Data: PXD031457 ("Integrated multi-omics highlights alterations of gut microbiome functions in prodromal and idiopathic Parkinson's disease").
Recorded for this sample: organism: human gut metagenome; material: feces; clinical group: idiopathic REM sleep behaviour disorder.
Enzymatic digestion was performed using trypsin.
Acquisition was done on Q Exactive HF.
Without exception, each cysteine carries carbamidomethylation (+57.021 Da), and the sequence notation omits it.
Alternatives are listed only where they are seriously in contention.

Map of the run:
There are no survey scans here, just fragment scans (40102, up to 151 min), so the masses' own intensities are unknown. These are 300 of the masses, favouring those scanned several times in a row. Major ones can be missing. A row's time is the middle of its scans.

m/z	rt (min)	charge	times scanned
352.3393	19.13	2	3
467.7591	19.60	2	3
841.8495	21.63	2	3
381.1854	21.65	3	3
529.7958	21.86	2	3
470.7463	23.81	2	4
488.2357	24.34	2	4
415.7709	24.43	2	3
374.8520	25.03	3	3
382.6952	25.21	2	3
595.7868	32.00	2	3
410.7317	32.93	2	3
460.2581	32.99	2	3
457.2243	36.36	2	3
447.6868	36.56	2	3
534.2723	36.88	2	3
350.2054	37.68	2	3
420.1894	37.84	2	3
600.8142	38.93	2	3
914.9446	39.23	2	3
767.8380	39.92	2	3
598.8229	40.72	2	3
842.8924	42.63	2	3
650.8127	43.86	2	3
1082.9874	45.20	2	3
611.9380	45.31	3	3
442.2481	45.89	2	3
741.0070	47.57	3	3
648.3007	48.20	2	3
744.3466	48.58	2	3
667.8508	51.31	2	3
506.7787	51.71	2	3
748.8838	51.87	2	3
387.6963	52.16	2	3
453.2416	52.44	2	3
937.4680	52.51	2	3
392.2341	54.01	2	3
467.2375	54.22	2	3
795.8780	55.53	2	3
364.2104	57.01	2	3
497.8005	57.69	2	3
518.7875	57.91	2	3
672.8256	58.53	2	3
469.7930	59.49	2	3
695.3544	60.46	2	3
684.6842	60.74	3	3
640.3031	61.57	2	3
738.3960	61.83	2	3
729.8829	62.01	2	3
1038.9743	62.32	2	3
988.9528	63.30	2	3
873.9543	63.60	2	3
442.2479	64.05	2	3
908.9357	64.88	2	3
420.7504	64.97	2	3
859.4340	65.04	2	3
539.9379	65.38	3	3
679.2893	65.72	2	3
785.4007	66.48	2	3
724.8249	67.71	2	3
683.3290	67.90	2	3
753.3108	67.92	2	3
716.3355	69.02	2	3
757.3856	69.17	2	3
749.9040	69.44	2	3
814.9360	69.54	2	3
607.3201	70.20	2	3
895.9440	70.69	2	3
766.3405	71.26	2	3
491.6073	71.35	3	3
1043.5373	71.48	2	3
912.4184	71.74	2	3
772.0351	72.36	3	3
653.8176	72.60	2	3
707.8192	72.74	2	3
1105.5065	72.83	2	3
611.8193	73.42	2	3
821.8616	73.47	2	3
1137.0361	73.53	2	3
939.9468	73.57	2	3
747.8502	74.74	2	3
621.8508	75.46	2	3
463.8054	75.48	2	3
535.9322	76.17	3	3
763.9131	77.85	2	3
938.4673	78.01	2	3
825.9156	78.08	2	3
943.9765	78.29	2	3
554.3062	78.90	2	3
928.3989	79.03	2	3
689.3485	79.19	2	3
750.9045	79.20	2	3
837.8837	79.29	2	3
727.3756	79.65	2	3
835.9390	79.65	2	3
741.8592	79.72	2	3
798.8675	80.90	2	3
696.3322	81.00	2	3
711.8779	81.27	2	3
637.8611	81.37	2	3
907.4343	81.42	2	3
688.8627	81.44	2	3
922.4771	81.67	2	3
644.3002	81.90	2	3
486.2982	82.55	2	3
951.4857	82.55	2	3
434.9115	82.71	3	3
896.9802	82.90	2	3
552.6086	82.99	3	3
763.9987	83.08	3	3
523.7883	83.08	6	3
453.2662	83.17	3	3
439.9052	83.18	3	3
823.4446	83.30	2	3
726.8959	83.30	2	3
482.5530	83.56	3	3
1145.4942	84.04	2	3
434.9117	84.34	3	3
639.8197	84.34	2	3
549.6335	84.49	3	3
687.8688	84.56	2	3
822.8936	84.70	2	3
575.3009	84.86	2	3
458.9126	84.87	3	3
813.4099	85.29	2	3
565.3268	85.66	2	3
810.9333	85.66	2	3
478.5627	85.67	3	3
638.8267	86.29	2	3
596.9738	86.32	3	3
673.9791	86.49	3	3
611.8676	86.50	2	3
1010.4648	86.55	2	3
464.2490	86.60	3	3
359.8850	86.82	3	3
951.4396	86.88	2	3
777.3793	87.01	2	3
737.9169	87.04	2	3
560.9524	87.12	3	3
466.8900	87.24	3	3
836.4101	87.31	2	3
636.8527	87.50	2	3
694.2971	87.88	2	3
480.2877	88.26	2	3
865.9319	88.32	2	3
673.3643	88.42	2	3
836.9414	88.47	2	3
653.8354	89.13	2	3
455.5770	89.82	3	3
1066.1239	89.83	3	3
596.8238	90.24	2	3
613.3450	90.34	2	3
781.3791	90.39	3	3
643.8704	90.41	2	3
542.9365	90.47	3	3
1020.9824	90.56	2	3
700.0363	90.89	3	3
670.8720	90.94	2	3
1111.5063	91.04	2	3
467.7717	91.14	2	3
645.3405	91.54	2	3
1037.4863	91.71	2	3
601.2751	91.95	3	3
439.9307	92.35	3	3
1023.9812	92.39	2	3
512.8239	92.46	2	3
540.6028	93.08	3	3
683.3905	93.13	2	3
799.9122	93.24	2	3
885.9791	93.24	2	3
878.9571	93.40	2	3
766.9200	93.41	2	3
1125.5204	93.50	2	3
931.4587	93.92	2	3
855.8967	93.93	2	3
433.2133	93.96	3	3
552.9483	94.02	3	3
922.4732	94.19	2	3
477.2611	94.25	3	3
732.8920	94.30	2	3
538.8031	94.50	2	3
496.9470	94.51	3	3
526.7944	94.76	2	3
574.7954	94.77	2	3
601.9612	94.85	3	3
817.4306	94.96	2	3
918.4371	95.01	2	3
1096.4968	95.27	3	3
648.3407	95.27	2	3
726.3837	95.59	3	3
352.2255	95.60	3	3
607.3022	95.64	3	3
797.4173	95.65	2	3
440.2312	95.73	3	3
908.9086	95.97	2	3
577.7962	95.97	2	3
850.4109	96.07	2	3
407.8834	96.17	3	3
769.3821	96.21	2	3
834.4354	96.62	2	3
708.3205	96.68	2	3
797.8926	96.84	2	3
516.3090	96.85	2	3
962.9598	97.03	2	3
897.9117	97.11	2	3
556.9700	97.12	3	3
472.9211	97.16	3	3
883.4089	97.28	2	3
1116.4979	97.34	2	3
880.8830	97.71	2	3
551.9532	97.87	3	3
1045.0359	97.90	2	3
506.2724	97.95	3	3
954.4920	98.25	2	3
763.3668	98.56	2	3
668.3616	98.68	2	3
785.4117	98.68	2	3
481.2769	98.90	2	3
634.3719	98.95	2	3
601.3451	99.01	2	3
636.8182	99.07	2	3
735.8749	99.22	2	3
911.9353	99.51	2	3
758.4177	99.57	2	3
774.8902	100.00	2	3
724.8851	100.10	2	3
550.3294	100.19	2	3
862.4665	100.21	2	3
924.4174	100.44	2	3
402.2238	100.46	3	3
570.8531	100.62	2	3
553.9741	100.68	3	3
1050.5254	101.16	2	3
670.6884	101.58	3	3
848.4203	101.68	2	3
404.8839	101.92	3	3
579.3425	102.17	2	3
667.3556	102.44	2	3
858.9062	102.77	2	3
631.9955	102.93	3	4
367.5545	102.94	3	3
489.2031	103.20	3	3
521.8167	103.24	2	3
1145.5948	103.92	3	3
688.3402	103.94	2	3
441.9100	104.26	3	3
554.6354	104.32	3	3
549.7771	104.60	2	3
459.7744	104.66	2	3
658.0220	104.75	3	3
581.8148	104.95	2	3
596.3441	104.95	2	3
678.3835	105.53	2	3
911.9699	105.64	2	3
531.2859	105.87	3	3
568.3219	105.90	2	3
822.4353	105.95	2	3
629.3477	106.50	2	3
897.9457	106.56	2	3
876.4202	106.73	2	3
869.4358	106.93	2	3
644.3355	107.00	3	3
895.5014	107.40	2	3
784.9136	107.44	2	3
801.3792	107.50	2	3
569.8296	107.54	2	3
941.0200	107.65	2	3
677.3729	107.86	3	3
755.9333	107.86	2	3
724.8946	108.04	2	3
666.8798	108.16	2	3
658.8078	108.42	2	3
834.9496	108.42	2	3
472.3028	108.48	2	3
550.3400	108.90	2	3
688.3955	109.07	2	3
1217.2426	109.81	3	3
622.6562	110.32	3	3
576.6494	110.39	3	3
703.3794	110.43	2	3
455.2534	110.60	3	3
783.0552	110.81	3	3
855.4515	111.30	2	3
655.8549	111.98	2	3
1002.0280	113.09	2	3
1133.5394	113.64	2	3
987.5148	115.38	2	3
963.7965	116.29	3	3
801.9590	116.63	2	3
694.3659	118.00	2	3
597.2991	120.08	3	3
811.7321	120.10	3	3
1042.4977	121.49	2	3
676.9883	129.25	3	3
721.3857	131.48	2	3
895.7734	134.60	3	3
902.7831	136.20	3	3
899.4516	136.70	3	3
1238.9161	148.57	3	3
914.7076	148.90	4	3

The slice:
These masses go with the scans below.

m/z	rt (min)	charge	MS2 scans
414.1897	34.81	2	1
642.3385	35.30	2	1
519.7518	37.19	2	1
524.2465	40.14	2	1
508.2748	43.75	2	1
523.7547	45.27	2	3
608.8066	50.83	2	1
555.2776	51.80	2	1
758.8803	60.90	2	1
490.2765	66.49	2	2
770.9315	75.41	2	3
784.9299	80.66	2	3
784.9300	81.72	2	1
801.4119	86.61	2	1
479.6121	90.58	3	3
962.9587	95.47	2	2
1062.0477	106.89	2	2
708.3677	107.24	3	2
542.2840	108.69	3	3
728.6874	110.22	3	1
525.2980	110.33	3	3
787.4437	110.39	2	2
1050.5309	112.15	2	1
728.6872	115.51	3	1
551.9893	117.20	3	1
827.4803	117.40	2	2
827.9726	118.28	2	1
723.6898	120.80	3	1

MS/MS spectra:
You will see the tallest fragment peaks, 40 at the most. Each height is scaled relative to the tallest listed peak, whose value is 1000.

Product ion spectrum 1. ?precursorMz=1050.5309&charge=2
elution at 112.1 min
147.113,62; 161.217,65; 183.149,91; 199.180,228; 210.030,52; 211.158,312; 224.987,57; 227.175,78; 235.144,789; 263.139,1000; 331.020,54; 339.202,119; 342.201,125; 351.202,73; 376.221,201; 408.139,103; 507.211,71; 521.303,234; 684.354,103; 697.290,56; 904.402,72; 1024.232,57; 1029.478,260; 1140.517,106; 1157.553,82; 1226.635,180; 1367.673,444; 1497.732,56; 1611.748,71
Leading candidate: YVILDEPIQSEEYGIGFK, 99%
Labelled peaks: 147.113 y1, 351.202 y3, 521.303 y5, 1029.478 y9, 1157.553 y10, 1367.673 y12, 684.354 y12++, 1611.748 y14, 263.139 b2, 376.221 b3, 1140.517 y10-NH3, 235.144 a2, 199.180 internal IL-CO, 227.175 internal IL, 339.202 internal PIQ, 342.201 internal ILD

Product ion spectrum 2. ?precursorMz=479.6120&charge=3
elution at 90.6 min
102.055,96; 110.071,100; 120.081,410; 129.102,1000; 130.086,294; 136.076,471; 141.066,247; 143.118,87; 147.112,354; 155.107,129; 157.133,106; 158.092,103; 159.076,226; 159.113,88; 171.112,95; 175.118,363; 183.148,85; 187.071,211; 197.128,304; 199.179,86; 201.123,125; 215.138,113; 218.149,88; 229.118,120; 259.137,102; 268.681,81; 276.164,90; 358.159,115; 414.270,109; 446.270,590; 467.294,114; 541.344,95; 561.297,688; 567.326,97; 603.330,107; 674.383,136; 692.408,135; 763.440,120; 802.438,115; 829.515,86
Leading candidate: AGKPIPAGALDGITR, 99%
Labelled peaks: 175.118 y1, 276.164 y2, 446.270 y4, 561.297 y5, 674.383 y6, 802.438 y8, 467.294 b5, 692.408 b8, 763.440 b9, 158.092 y1-NH3, 259.137 y2-NH3, 120.081 b3-H2O++

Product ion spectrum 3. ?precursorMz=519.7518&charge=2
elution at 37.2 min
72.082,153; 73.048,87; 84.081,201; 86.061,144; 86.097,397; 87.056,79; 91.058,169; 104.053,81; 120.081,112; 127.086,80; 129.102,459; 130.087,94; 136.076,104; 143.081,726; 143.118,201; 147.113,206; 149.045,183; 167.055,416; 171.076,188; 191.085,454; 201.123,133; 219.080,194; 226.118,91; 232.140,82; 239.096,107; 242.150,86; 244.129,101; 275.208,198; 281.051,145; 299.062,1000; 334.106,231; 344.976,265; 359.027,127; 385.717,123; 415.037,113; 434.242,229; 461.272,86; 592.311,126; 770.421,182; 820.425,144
Leading candidate: SMDIMADKK, 99%
Labelled peaks: 147.113 y1, 275.208 y2, 461.272 y4, 592.311 y5, 820.425 y7, 219.080 b2, 334.106 b3, 129.102 y1-H2O, 130.087 y1-NH3, 191.085 a2, 84.081 imm(K-NH3), 86.097 imm(L/I), 104.053 imm(M)

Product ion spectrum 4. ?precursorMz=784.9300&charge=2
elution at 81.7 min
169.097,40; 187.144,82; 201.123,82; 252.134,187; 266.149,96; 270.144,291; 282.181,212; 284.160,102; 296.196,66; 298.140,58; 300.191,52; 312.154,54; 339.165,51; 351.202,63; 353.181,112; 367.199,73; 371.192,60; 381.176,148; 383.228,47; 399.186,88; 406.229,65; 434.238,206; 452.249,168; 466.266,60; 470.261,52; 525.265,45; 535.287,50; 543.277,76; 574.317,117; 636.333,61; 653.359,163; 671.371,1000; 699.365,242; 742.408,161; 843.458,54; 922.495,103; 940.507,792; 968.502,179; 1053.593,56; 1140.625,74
Leading candidate: VSTIS[+27.9949]LPTAPPATGTK, 40%; VST[+27.9949]ISLPTAPPATGTK, 30%; VS[+27.9949]TISLPTAPPATGTK, 15%; something else, 15%
Localization is not certain.
Labelled peaks for the first candidate: 406.229 y4, 574.317 y6, 671.371 y7, 742.408 y8, 843.458 y9, 940.507 y10, 1053.593 y11, 653.359 y7-H2O, 922.495 y10-H2O, 169.097 b2-H2O, 270.144 b3-H2O, 383.228 b4-H2O, 266.149 internal APP, 367.199 internal PTAP, 525.265 internal PPATGT, 535.287 internal PTAPPA

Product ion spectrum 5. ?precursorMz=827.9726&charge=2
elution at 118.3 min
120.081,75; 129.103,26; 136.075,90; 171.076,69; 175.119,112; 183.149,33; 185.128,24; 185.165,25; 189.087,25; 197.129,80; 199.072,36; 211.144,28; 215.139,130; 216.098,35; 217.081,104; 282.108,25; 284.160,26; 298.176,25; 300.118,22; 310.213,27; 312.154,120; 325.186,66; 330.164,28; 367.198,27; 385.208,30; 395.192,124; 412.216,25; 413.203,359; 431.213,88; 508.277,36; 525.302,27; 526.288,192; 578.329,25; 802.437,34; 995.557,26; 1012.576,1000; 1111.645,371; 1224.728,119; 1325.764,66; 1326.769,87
Leading candidate: N[+0.9840]TLTIVPINLSALER, 98%
Labelled peaks: 175.119 y1, 802.437 y7, 1012.576 y9, 1111.645 y10, 1224.728 y11, 1325.764 y12, 217.081 b2, 330.164 b3, 431.213 b4, 995.557 y9-NH3, 199.072 b2-H2O, 312.154 b3-H2O, 413.203 b4-H2O, 526.288 b5-H2O, 189.087 a2, 183.149 internal PI-CO, 185.128 internal AL, 197.129 internal VP, 211.144 internal PI, 215.139 internal TL, 310.213 internal IVP, 325.186 internal PIN, 525.302 internal PINLS, 1326.769 y12 iso1

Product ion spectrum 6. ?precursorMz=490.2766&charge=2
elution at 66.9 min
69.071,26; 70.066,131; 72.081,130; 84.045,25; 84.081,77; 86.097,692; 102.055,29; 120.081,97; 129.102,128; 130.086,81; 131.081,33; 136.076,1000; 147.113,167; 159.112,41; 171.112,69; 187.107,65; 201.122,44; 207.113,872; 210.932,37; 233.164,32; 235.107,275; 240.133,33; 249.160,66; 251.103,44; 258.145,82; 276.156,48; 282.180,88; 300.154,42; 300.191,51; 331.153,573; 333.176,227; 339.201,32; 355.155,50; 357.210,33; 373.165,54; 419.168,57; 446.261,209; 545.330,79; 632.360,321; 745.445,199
Leading candidate: AYISVLGEK, 99%
Labelled peaks: 147.113 y1, 276.156 y2, 333.176 y3, 446.261 y4, 545.330 y5, 632.360 y6, 745.445 y7, 235.107 b2, 129.102 y1-H2O, 130.086 y1-NH3, 258.145 y2-H2O, 207.113 a2, 159.112 internal SV-CO, 171.112 internal LG, 187.107 internal SV, 201.122 internal IS, 282.180 internal ISV-H2O, 300.154 internal LGE, 300.191 internal ISV, 357.210 internal SVLG, 72.081 imm(V), 84.045 imm(E-H2O), 84.081 imm(K-NH3), 86.097 imm(L/I), 102.055 imm(E), 136.076 imm(Y)

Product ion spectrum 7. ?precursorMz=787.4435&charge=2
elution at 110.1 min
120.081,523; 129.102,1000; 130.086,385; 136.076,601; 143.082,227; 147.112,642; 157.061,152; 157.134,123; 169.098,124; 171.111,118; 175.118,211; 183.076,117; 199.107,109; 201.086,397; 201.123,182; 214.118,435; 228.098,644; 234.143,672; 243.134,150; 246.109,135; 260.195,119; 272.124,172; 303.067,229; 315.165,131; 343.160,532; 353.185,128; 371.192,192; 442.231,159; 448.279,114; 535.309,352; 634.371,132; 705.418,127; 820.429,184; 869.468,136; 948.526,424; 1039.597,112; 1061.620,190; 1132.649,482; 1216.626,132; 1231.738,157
Leading candidate: AAAEVALKDAVSTISK, 99%
Labelled peaks: 147.112 y1, 234.143 y2, 448.279 y4, 535.309 y5, 634.371 y6, 705.418 y7, 820.429 y8, 948.526 y9, 1061.620 y10, 1132.649 y11, 1231.738 y12, 143.082 b2, 214.118 b3, 343.160 b4, 442.231 b5, 869.468 b9, 1039.597 b11, 129.102 y1-H2O, 130.086 y1-NH3, 315.165 a4, 171.111 internal VA, 183.076 internal AE-H2O, 201.086 internal AE, 201.123 internal IS, 272.124 internal AAE, 371.192 internal AAEV

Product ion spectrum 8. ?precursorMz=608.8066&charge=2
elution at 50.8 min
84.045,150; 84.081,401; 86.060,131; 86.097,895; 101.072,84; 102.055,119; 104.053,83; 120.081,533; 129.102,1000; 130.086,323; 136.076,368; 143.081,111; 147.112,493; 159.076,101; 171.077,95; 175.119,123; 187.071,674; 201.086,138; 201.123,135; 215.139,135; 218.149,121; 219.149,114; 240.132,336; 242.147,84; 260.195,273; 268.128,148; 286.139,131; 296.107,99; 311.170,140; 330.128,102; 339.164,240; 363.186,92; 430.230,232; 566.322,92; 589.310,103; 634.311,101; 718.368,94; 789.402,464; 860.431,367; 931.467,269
Leading candidate: EGVAAAEAEELK, 99%
Labelled peaks: 147.112 y1, 260.195 y2, 589.310 y5, 718.368 y6, 789.402 y7, 860.431 y8, 931.467 y9, 187.071 b2, 286.139 b3, 129.102 y1-H2O, 130.086 y1-NH3, 268.128 b3-H2O, 339.164 b4-H2O, 102.055 a1, 159.076 a2, 143.081 internal AA, 201.086 internal AE, 242.147 internal VAA, 330.128 internal EAE, 84.045 imm(E-H2O), 84.081 imm(K-NH3), 86.097 imm(L/I)

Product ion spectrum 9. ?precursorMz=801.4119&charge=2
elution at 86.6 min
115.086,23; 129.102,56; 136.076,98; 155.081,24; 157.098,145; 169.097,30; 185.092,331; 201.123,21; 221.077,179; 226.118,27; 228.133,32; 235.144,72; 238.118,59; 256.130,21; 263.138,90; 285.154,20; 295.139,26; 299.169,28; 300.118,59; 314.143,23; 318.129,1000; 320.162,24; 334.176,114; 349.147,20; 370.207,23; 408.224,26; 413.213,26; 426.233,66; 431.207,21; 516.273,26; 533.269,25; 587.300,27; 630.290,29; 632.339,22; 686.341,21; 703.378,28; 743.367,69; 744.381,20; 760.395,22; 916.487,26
Leading candidate: VYAINAAGVGPASLPSD, 99%
Labelled peaks: 221.077 y2, 318.129 y3, 686.341 y7, 263.138 b2, 334.176 b3, 632.339 b6, 703.378 b7, 760.395 b8, 916.487 b10, 300.118 y3-H2O, 235.144 a2, 129.102 internal GV-CO, 155.081 internal GP, 157.098 internal GV, 169.097 internal PA, 185.092 internal PS, 201.123 internal SL, 226.118 internal GPA, 228.133 internal IN, 238.118 internal PAS-H2O, 256.130 internal PAS, 285.154 internal AGVG, 299.169 internal AIN, 314.143 internal NAAG, 370.207 internal AINA, 136.076 imm(Y)

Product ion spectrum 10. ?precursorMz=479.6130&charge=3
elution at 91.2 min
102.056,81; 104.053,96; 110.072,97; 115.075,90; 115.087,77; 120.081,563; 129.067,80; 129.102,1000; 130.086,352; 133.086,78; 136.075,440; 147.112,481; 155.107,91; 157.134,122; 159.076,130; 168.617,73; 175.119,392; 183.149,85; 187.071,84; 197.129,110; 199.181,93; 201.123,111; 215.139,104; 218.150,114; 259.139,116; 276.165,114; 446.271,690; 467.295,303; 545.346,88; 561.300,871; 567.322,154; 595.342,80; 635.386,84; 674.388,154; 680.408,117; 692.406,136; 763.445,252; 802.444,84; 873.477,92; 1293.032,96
Same precursor as scan 2. Shared peaks include that scan's b8, b9, y1, y2, y4, y5, y6 and y8.
Leading candidate: AGKPIPAGALDGITR, 99%
Labelled peaks: 175.119 y1, 276.165 y2, 446.271 y4, 561.300 y5, 674.388 y6, 802.444 y8, 873.477 y9, 129.067 b2, 467.295 b5, 635.386 b7, 692.406 b8, 763.445 b9, 259.139 y2-NH3, 120.081 b3-H2O++, 197.129 internal IT-H2O, 215.139 internal IT

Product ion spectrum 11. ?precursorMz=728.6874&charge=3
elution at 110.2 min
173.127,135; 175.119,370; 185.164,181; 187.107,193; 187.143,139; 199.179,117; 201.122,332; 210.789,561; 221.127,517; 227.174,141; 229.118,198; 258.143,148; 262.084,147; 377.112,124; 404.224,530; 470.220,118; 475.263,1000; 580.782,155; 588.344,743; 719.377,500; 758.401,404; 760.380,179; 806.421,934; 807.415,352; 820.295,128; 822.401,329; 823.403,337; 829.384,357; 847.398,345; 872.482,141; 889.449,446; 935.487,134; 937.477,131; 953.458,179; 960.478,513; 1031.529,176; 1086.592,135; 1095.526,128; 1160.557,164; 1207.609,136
Leading candidate: M[+15.9949]KDLNAASLEAAM[+15.9949]SMIAGTAR, 98%
Labelled peaks: 175.119 y1, 404.224 y4, 475.263 y5, 588.344 y6, 719.377 y7, 806.421 y8, 953.458 y9, 1095.526 y11, 847.398 b8, 960.478 b9, 1160.557 b11, 580.782 b11++, 889.449 y9-CH4SO, 1031.529 y11-CH4SO, 829.384 b8-H2O, 173.127 internal SL-CO, 201.122 internal SL, 229.118 internal DL

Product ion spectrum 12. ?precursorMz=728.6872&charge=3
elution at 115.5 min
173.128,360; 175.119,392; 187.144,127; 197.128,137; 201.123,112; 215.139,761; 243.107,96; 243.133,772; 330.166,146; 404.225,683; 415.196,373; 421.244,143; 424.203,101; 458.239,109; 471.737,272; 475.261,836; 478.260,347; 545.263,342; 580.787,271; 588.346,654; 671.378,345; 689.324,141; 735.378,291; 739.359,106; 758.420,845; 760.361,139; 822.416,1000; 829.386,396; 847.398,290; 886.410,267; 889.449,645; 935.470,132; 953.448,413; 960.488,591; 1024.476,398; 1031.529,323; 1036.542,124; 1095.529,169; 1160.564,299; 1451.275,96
Same precursor as scan 11, but 5 min later. A modification may sit on another residue here, which would move the fragments between the two sites. Shared peaks include that scan's b11, b11++, y1, y4, y5, y6, y9 and y11.
Leading candidate: M[+15.9949]KDLNAASLEAAMSM[+15.9949]IAGTAR, 99%
Labelled peaks: 175.119 y1, 404.225 y4, 475.261 y5, 588.346 y6, 735.378 y7, 822.416 y8, 953.448 y9, 1024.476 y10, 1095.529 y11, 689.324 b6, 760.361 b7, 847.398 b8, 424.203 b8++, 960.488 b9, 545.263 b10++, 1160.564 b11, 580.787 b11++, 458.239 y5-NH3, 671.378 y7-CH4SO, 758.420 y8-CH4SO, 889.449 y9-CH4SO, 1031.529 y11-CH4SO, 739.359 y15-H2O++, 829.386 b8-H2O, 415.196 b8-H2O++, 471.737 b9-H2O++, 173.128 internal SL-CO, 201.123 internal SL, 215.139 internal LE-CO, 243.133 internal LE, 330.166 internal SLE

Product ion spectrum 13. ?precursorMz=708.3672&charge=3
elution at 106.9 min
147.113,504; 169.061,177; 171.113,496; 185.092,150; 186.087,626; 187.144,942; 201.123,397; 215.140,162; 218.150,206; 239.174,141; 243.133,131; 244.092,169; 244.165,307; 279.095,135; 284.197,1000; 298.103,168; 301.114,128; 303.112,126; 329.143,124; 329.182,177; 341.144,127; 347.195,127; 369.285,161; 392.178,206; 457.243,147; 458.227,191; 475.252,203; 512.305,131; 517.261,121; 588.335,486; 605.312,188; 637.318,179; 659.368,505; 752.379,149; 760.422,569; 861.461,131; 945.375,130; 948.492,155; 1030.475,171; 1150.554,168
Leading candidate: IGLLYDIGQDSSTTAIQEAK, 99%
Labelled peaks: 147.113 y1, 218.150 y2, 347.195 y3, 475.252 y4, 588.335 y5, 659.368 y6, 760.422 y7, 861.461 y8, 948.492 y9, 1150.554 y11, 171.113 b2, 284.197 b3, 201.123 y2-NH3, 329.182 y3-H2O, 457.243 y4-H2O, 458.227 y4-NH3, 186.087 internal GQ, 244.092 internal QD, 279.095 internal YD, 301.114 internal GQD, 329.143 internal QEA, 392.178 internal LYD

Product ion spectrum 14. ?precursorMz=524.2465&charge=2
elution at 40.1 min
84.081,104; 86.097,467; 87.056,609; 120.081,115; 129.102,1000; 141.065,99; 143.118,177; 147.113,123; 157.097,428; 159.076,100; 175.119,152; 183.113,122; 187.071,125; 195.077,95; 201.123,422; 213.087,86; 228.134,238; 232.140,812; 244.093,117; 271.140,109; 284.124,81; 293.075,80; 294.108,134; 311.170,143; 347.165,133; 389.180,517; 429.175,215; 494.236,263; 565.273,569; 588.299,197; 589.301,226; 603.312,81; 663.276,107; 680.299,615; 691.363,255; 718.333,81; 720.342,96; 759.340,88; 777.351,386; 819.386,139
Leading candidate: GVNPN[+0.9840]AFDGR, 99%
Labelled peaks: 175.119 y1, 232.140 y2, 347.165 y3, 494.236 y4, 565.273 y5, 680.299 y6, 777.351 y7, 389.180 y7++, 157.097 b2, 271.140 b3, 663.276 y6-NH3, 759.340 y7-H2O, 129.102 a2, 159.076 internal N[+0.9840]A-CO, 187.071 internal N[+0.9840]A, 213.087 internal PN[+0.9840], 284.124 internal PN[+0.9840]A, 311.170 internal VNP, 87.056 imm(N), 120.081 imm(F)

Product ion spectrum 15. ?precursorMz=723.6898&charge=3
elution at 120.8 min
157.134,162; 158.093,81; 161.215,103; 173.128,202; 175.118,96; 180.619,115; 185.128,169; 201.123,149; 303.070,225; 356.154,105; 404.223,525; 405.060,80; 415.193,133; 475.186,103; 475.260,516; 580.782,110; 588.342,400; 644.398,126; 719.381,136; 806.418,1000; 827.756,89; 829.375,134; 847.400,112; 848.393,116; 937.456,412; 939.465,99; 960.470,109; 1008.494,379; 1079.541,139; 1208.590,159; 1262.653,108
Leading candidate: M[+15.9949]KDLNAASLEAAMSMIAGTAR via the M+1 peak, 99%
Labelled peaks: 175.118 y1, 404.223 y4, 475.260 y5, 588.342 y6, 719.381 y7, 806.418 y8, 937.456 y9, 1008.494 y10, 1079.541 y11, 1208.590 y12, 847.400 b8, 960.470 b9, 580.782 b11++, 158.093 y1-NH3, 829.375 b8-H2O, 415.193 b8-H2O++, 157.134 internal IA-CO, 173.128 internal SL-CO, 185.128 internal IA, 201.123 internal SL

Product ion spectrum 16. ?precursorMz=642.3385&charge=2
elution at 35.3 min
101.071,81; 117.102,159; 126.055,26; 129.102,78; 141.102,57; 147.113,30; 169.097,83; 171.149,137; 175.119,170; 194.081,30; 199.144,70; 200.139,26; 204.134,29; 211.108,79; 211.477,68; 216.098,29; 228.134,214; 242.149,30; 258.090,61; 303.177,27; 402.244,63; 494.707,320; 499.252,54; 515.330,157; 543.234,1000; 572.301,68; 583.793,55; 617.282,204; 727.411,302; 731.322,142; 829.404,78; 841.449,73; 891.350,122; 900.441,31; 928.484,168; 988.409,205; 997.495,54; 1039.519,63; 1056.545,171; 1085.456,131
Leading candidate: VQQSNPDIVQR, 99%
Labelled peaks: 175.119 y1, 303.177 y2, 402.244 y3, 515.330 y4, 727.411 y6, 841.449 y7, 928.484 y8, 1056.545 y9, 228.134 b2, 1039.519 y9-NH3, 583.793 y10-H2O++, 211.108 b2-NH3, 200.139 a2, 101.071 imm(Q)

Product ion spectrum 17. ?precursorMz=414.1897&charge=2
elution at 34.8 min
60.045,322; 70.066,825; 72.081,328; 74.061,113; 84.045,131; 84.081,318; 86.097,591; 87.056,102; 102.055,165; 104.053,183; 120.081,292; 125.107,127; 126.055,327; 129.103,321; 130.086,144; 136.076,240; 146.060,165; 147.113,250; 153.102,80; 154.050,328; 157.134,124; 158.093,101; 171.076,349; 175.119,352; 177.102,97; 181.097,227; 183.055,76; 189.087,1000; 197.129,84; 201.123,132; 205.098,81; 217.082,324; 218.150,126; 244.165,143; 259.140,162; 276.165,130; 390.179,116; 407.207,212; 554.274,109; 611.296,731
Leading candidate: SEGFMTR, 99%
Labelled peaks: 175.119 y1, 276.165 y2, 407.207 y3, 554.274 y4, 611.296 y5, 217.082 b2, 158.093 y1-NH3, 259.140 y2-NH3, 390.179 y3-NH3, 60.045 a1, 189.087 a2, 177.102 internal GF-CO, 205.098 internal GF, 74.061 imm(T), 84.045 imm(E-H2O), 102.055 imm(E), 104.053 imm(M), 120.081 imm(F)

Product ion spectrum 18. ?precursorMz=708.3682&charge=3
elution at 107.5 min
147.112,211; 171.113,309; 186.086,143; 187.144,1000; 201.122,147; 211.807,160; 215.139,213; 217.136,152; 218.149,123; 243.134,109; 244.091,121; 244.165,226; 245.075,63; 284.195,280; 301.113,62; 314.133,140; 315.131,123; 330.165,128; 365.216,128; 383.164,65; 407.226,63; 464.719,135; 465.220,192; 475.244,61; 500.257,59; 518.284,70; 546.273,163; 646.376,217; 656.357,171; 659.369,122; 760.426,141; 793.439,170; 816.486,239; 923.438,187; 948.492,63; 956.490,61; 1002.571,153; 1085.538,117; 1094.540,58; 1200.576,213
Same precursor as scan 13. The peaks in common include that scan's b2, b3, y1, y2, y4, y6, y7 and y9.
Leading candidate: IGLLYDIGQDSSTTAIQEAK, 90%
Labelled peaks: 147.112 y1, 218.149 y2, 475.244 y4, 659.369 y6, 760.426 y7, 948.492 y9, 171.113 b2, 284.195 b3, 201.122 y2-NH3, 330.165 y3-NH3, 956.490 b9-NH3, 301.113 internal GQD

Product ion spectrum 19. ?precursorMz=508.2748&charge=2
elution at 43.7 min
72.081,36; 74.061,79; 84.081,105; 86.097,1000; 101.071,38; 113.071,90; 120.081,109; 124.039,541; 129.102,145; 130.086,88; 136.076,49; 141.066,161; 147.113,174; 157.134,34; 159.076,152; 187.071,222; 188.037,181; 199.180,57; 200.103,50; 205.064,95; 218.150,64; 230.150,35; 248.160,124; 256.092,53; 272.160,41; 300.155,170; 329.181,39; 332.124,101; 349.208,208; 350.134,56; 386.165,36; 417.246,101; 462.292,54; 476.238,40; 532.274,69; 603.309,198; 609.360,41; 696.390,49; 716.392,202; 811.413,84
Leading candidate: DALIADAQAK, 99%
Labelled peaks: 147.113 y1, 218.150 y2, 417.246 y4, 532.274 y5, 603.309 y6, 716.392 y7, 187.071 b2, 300.155 b3, 129.102 y1-H2O, 130.086 y1-NH3, 329.181 y3-NH3, 159.076 a2, 272.160 a3, 200.103 internal AQ, 386.165 internal ADAQ, 84.081 imm(K-NH3), 86.097 imm(L/I), 101.071 imm(Q)

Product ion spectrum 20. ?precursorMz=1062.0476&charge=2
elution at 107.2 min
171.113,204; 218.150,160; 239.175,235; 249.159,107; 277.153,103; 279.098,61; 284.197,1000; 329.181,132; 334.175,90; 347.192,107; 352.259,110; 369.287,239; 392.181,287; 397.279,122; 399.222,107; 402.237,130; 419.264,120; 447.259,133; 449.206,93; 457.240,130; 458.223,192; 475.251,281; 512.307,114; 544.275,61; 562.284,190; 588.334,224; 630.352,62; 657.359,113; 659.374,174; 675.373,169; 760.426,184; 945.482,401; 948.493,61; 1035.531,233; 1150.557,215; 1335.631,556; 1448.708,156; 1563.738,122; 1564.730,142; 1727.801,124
The same neutral mass as scan 13, at another charge and at about the same time. The peaks in common include that scan's y2, y3, y4, y5, y6, y7, y9 and y11.
Leading candidate: IGLLYDIGQDSSTTAIQEAK, 99%
Labelled peaks: 218.150 y2, 347.192 y3, 475.251 y4, 588.334 y5, 659.374 y6, 760.426 y7, 948.493 y9, 1035.531 y10, 1150.557 y11, 1335.631 y13, 1448.708 y14, 1563.738 y15, 171.113 b2, 284.197 b3, 397.279 b4, 675.373 b6, 329.181 y3-H2O, 457.240 y4-H2O, 458.223 y4-NH3, 657.359 b6-H2O, 369.287 a4, 249.159 internal LY-CO, 277.153 internal LY, 279.098 internal YD, 392.181 internal LYD, 447.259 internal GLLY, 449.206 internal YDIG, 1564.730 y15 iso1

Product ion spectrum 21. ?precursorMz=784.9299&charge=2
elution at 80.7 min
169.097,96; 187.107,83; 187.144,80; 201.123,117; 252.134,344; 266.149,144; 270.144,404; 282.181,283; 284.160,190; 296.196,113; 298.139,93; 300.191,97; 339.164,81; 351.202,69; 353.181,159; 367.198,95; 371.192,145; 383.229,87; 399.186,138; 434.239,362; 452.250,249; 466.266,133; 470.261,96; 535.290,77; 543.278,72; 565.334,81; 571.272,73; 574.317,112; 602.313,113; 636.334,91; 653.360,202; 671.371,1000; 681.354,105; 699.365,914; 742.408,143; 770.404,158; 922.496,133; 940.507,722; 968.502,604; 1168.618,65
Leading candidate: VSTISLPTAPPAT[+27.9949]GTK, 10%; VSTISLPTAPPATGT[+27.9949]K, 10%; VSTIS[+27.9949]LPTAPPATGTK, 5%; VSTISLPT[+27.9949]APPATGTK, 5%; something else, 70%
Localization is not certain.
Labelled peaks for the first candidate: 602.313 y6, 699.365 y7, 770.404 y8, 968.502 y10, 1168.618 y12, 187.107 b2, 681.354 y7-H2O, 169.097 b2-H2O, 270.144 b3-H2O, 383.229 b4-H2O, 470.261 b5-H2O, 266.149 internal APP, 298.139 internal PAT[+27.9949], 367.198 internal PTAP, 535.290 internal PTAPPA

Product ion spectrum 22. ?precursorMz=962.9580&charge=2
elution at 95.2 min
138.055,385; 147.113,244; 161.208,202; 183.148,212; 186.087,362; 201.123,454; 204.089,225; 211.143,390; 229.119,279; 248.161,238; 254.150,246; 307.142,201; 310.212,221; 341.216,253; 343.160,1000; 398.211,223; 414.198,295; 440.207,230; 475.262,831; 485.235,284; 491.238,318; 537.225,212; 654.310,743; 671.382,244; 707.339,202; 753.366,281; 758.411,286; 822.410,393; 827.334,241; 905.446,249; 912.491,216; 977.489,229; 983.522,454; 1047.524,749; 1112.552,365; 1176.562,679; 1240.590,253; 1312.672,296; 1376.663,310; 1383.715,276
Leading candidate: DLNAASLESAMSM[+15.9949]IAGTAR, 75%; something else, 25%
Labelled peaks: 475.262 y5, 822.410 y8, 905.446 y18++, 229.119 b2, 343.160 b3, 414.198 b4, 485.235 b5, 671.382 y7-CH4SO, 758.411 y8-CH4SO, 1047.524 y11-CH4SO, 1176.562 y12-CH4SO, 201.123 a2

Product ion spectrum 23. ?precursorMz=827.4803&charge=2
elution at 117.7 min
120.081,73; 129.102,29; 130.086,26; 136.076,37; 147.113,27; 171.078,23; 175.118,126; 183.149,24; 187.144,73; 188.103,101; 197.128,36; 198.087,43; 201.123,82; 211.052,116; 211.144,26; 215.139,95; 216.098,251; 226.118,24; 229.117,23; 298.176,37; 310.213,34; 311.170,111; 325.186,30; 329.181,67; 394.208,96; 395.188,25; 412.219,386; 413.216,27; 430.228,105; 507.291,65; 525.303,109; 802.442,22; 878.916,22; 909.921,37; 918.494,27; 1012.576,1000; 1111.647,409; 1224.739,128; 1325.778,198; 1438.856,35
Against scan 5, the neutral mass is about 0.98 Da lighter. Recurring here: scan 5's y1, y7, y9, y10, y11 and y12. Shifted by that mass: scan 5's b2 to 216.098, b3 to 329.181, b4 to 430.228.
Leading candidate: NTLTIVPINLSALER, 99%
Labelled peaks: 175.118 y1, 802.442 y7, 1012.576 y9, 1111.647 y10, 1224.739 y11, 1325.778 y12, 1438.856 y13, 216.098 b2, 329.181 b3, 430.228 b4, 198.087 b2-H2O, 311.170 b3-H2O, 412.219 b4-H2O, 525.303 b5-H2O, 188.103 a2, 183.149 internal PI-CO, 187.144 internal TL-CO, 197.128 internal VP, 201.123 internal LS, 211.144 internal PI, 215.139 internal TL, 310.213 internal IVP, 325.186 internal PIN

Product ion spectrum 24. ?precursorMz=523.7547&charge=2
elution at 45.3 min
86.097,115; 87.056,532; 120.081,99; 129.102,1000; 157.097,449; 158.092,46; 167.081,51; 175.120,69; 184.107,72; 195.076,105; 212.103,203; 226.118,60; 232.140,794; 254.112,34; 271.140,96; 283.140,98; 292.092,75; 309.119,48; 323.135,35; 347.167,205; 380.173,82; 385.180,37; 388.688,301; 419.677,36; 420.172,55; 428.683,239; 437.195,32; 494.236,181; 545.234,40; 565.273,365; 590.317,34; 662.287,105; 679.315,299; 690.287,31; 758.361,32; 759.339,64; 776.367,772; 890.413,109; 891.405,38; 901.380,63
Relative to scan 14, this peptide measures about 0.98 Da lighter. Shared peaks include scan 14's b2, b3, y1, y2, y3, y4 and y5. Moved by the same mass, divided by the ion's charge: that scan's y6 to 679.315, y7 to 776.367, y7++ to 388.688.
Leading candidate: GVNPNAFDGR, 99%
Labelled peaks: 175.120 y1, 232.140 y2, 347.167 y3, 494.236 y4, 565.273 y5, 283.140 y5++, 679.315 y6, 776.367 y7, 388.688 y7++, 890.413 y8, 157.097 b2, 271.140 b3, 158.092 y1-NH3, 662.287 y6-NH3, 758.361 y7-H2O, 759.339 y7-NH3, 380.173 y7-NH3++, 437.195 y8-NH3++, 254.112 b3-NH3, 129.102 a2, 184.107 internal NP-CO, 212.103 internal NP, 545.234 internal PNAFD, 87.056 imm(N), 120.081 imm(F)

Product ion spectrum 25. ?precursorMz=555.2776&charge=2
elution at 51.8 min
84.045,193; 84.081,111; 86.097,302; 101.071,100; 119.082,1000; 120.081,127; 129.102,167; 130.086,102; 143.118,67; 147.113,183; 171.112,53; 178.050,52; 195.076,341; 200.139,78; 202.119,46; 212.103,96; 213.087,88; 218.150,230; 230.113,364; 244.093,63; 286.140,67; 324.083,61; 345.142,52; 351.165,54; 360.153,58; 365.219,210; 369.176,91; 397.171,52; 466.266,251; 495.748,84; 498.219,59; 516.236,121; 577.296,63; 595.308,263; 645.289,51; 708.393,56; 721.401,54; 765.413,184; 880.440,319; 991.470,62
Leading candidate: TQDGIETFAK, 99%
Labelled peaks: 147.113 y1, 218.150 y2, 365.219 y3, 466.266 y4, 595.308 y5, 708.393 y6, 765.413 y7, 880.440 y8, 230.113 b2, 345.142 b3, 129.102 y1-H2O, 130.086 y1-NH3, 200.139 y2-H2O, 577.296 y5-H2O, 991.470 y9-NH3, 495.748 y9-H2O++, 212.103 b2-H2O, 213.087 b2-NH3, 498.219 b5-NH3, 202.119 a2, 143.118 internal GI-CO, 171.112 internal GI, 244.093 internal QD, 286.140 internal DGI, 84.045 imm(E-H2O), 84.081 imm(K-NH3), 86.097 imm(L/I), 101.071 imm(Q), 120.081 imm(F)

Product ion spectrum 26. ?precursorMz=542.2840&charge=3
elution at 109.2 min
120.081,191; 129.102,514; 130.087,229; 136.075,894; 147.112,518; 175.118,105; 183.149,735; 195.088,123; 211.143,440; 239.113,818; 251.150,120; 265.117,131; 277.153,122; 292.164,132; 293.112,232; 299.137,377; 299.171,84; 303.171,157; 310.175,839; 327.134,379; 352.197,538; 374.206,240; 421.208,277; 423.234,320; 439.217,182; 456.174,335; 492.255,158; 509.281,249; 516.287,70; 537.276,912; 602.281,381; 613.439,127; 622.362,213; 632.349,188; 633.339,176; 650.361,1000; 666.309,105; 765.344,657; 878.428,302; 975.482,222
Leading candidate: THLANLPIYYEYK, 99%
Labelled peaks: 147.112 y1, 310.175 y2, 439.217 y3, 602.281 y4, 765.344 y5, 878.428 y6, 975.482 y7, 239.113 b2, 352.197 b3, 423.234 b4, 537.276 b5, 650.361 b6, 374.206 b7++, 129.102 y1-H2O, 130.087 y1-NH3, 292.164 y2-H2O, 421.208 y3-H2O, 632.349 b6-H2O, 633.339 b6-NH3, 509.281 a5, 622.362 a6, 183.149 internal LP-CO, 211.143 internal LP, 251.150 internal HL, 265.117 internal YE-CO, 277.153 internal IY, 293.112 internal YE, 299.137 internal YY-CO, 299.171 internal LAN, 327.134 internal YY, 456.174 internal YYE, 666.309 internal PIYYE, 136.075 imm(Y)

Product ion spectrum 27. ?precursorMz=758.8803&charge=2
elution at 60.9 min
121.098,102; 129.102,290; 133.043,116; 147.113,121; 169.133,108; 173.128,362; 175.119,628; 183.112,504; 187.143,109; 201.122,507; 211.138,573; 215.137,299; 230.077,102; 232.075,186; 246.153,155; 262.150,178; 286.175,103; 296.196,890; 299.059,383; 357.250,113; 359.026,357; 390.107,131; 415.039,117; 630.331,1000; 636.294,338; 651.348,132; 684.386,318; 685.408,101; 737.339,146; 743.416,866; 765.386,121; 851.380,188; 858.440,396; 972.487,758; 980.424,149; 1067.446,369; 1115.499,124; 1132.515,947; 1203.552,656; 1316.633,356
Leading candidate: VTLACNDLGNNVAR, 99%
Labelled peaks: 175.119 y1, 246.153 y2, 630.331 y6, 743.416 y7, 858.440 y8, 972.487 y9, 1132.515 y10, 1203.552 y11, 1316.633 y12, 201.122 b2, 1115.499 y10-NH3, 183.112 b2-H2O, 296.196 b3-H2O, 173.128 a2, 187.143 internal TL-CO, 215.137 internal TL, 230.077 internal ND, 232.075 internal AC, 286.175 internal TLA, 390.107 internal CND, 133.043 imm(C(cam))

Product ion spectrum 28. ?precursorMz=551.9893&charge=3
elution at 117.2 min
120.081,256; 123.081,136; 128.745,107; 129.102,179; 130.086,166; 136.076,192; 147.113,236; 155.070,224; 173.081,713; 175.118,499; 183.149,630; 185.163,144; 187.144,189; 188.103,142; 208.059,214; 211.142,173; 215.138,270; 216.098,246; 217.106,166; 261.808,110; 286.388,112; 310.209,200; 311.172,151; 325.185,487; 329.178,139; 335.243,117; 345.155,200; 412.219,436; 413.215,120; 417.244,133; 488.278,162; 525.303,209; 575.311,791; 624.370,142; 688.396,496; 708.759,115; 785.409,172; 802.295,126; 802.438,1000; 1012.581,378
The same neutral mass as scan 23, at another charge and at about the same time. The peaks in common include that scan's b2, b3, y1, y7 and y9.
Leading candidate: NTLTIVPINLSALER, 99%
Labelled peaks: 175.118 y1, 417.244 y3, 488.278 y4, 575.311 y5, 688.396 y6, 802.438 y7, 1012.581 y9, 216.098 b2, 329.178 b3, 785.409 y7-NH3, 311.172 b3-H2O, 412.219 b4-H2O, 525.303 b5-H2O, 624.370 b6-H2O, 188.103 a2, 183.149 internal PI-CO, 187.144 internal TL-CO, 211.142 internal PI, 215.138 internal TL, 310.209 internal IVP, 325.185 internal PIN

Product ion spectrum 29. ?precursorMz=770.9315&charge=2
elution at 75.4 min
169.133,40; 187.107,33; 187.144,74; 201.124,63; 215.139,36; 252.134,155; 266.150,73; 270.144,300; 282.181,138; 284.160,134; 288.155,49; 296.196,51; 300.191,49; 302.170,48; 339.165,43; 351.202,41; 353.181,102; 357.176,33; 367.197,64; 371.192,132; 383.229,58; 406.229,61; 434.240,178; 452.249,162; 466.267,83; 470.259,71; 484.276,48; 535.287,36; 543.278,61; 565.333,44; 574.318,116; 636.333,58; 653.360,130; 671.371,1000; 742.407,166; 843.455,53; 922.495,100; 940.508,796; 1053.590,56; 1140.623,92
Leading candidate: VSTISLPTAPPATGTK, 99%
Labelled peaks: 406.229 y4, 574.318 y6, 671.371 y7, 742.407 y8, 843.455 y9, 940.508 y10, 1053.590 y11, 1140.623 y12, 187.107 b2, 288.155 b3, 653.360 y7-H2O, 922.495 y10-H2O, 270.144 b3-H2O, 383.229 b4-H2O, 470.259 b5-H2O, 187.144 internal TI-CO, 201.124 internal IS, 215.139 internal TI, 266.150 internal APP, 284.160 internal STI-H2O, 302.170 internal STI, 367.197 internal PTAP, 535.287 internal PTAPPA

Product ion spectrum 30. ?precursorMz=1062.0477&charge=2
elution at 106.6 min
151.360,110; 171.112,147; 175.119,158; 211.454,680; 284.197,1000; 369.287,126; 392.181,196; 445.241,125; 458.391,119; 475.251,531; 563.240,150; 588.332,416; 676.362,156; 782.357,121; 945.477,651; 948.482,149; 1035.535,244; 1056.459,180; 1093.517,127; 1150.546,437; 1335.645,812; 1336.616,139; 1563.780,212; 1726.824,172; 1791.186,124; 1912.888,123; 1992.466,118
The same precursor as scan 20. Recurring here: scan 20's b2, b3, y4, y5, y9, y10, y11 and y13.
Leading candidate: IGLLYDIGQDSSTTAIQEAK, 99%
Labelled peaks: 475.251 y4, 588.332 y5, 948.482 y9, 1035.535 y10, 1150.546 y11, 1335.645 y13, 1563.780 y15, 1726.824 y16, 171.112 b2, 284.197 b3, 392.181 internal LYD

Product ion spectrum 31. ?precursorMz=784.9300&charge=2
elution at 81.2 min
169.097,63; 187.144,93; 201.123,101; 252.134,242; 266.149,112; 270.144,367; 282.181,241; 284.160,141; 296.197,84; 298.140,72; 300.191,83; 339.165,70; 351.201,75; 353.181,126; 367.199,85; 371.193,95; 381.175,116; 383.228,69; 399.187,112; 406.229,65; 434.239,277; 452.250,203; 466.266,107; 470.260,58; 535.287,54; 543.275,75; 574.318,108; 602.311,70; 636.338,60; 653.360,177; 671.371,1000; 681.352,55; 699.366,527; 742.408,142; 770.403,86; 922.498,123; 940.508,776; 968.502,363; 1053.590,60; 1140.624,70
Leading candidate: no reliable match

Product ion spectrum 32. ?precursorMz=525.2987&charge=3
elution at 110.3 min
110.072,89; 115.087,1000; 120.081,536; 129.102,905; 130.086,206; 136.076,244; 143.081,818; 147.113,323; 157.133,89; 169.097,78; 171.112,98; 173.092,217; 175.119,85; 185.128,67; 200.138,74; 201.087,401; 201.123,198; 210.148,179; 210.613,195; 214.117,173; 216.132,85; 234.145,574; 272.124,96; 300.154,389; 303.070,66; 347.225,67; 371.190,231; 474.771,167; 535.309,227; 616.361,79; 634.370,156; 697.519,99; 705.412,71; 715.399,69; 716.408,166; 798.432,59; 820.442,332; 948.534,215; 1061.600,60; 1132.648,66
Same neutral mass as scan 7, at another charge and at about the same time. The peaks in common include that scan's y2, y5, y6, y7, y8, y9, y10 and y11.
Leading candidate: AAAEVALKDAVSTISK, 99%
Labelled peaks: 147.113 y1, 234.145 y2, 347.225 y3, 535.309 y5, 634.370 y6, 705.412 y7, 820.442 y8, 948.534 y9, 474.771 y9++, 1061.600 y10, 1132.648 y11, 616.361 y12++, 716.408 y14++, 143.081 b2, 214.117 b3, 129.102 y1-H2O, 130.086 y1-NH3, 216.132 y2-H2O, 115.087 a2, 157.133 internal AL-CO, 171.112 internal VA, 173.092 internal AE-CO, 185.128 internal AL, 201.087 internal AE, 201.123 internal IS, 272.124 internal AAE, 300.154 internal AEV, 371.190 internal AAEV

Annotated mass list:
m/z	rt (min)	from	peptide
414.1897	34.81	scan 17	SEGFMTR
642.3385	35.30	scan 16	VQQSNPDIVQR
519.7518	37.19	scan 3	SMDIMADKK
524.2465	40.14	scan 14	GVNPN[+0.9840]AFDGR
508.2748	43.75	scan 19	DALIADAQAK
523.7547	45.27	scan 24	GVNPNAFDGR
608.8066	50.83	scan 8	EGVAAAEAEELK
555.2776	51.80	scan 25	TQDGIETFAK
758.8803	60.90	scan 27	VTLACNDLGNNVAR
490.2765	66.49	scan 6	AYISVLGEK
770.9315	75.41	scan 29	VSTISLPTAPPATGTK
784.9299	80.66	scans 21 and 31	VSTISLPTAPPAT[+27.9949]GTK (only a guess)
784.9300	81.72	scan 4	VSTIS[+27.9949]LPTAPPATGTK (site uncertain)
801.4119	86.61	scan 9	VYAINAAGVGPASLPSD
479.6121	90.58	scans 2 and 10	AGKPIPAGALDGITR
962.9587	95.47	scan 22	DLNAASLESAMSM[+15.9949]IAGTAR (uncertain)
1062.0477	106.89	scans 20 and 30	IGLLYDIGQDSSTTAIQEAK
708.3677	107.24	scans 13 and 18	IGLLYDIGQDSSTTAIQEAK
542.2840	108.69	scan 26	THLANLPIYYEYK
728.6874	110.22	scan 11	M[+15.9949]KDLNAASLEAAM[+15.9949]SMIAGTAR
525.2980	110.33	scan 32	AAAEVALKDAVSTISK
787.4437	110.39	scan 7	AAAEVALKDAVSTISK
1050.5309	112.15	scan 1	YVILDEPIQSEEYGIGFK
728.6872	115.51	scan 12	M[+15.9949]KDLNAASLEAAMSM[+15.9949]IAGTAR
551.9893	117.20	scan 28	NTLTIVPINLSALER
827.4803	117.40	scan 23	NTLTIVPINLSALER
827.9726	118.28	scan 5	N[+0.9840]TLTIVPINLSALER
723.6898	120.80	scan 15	M[+15.9949]KDLNAASLEAAMSMIAGTAR via the M+1 peak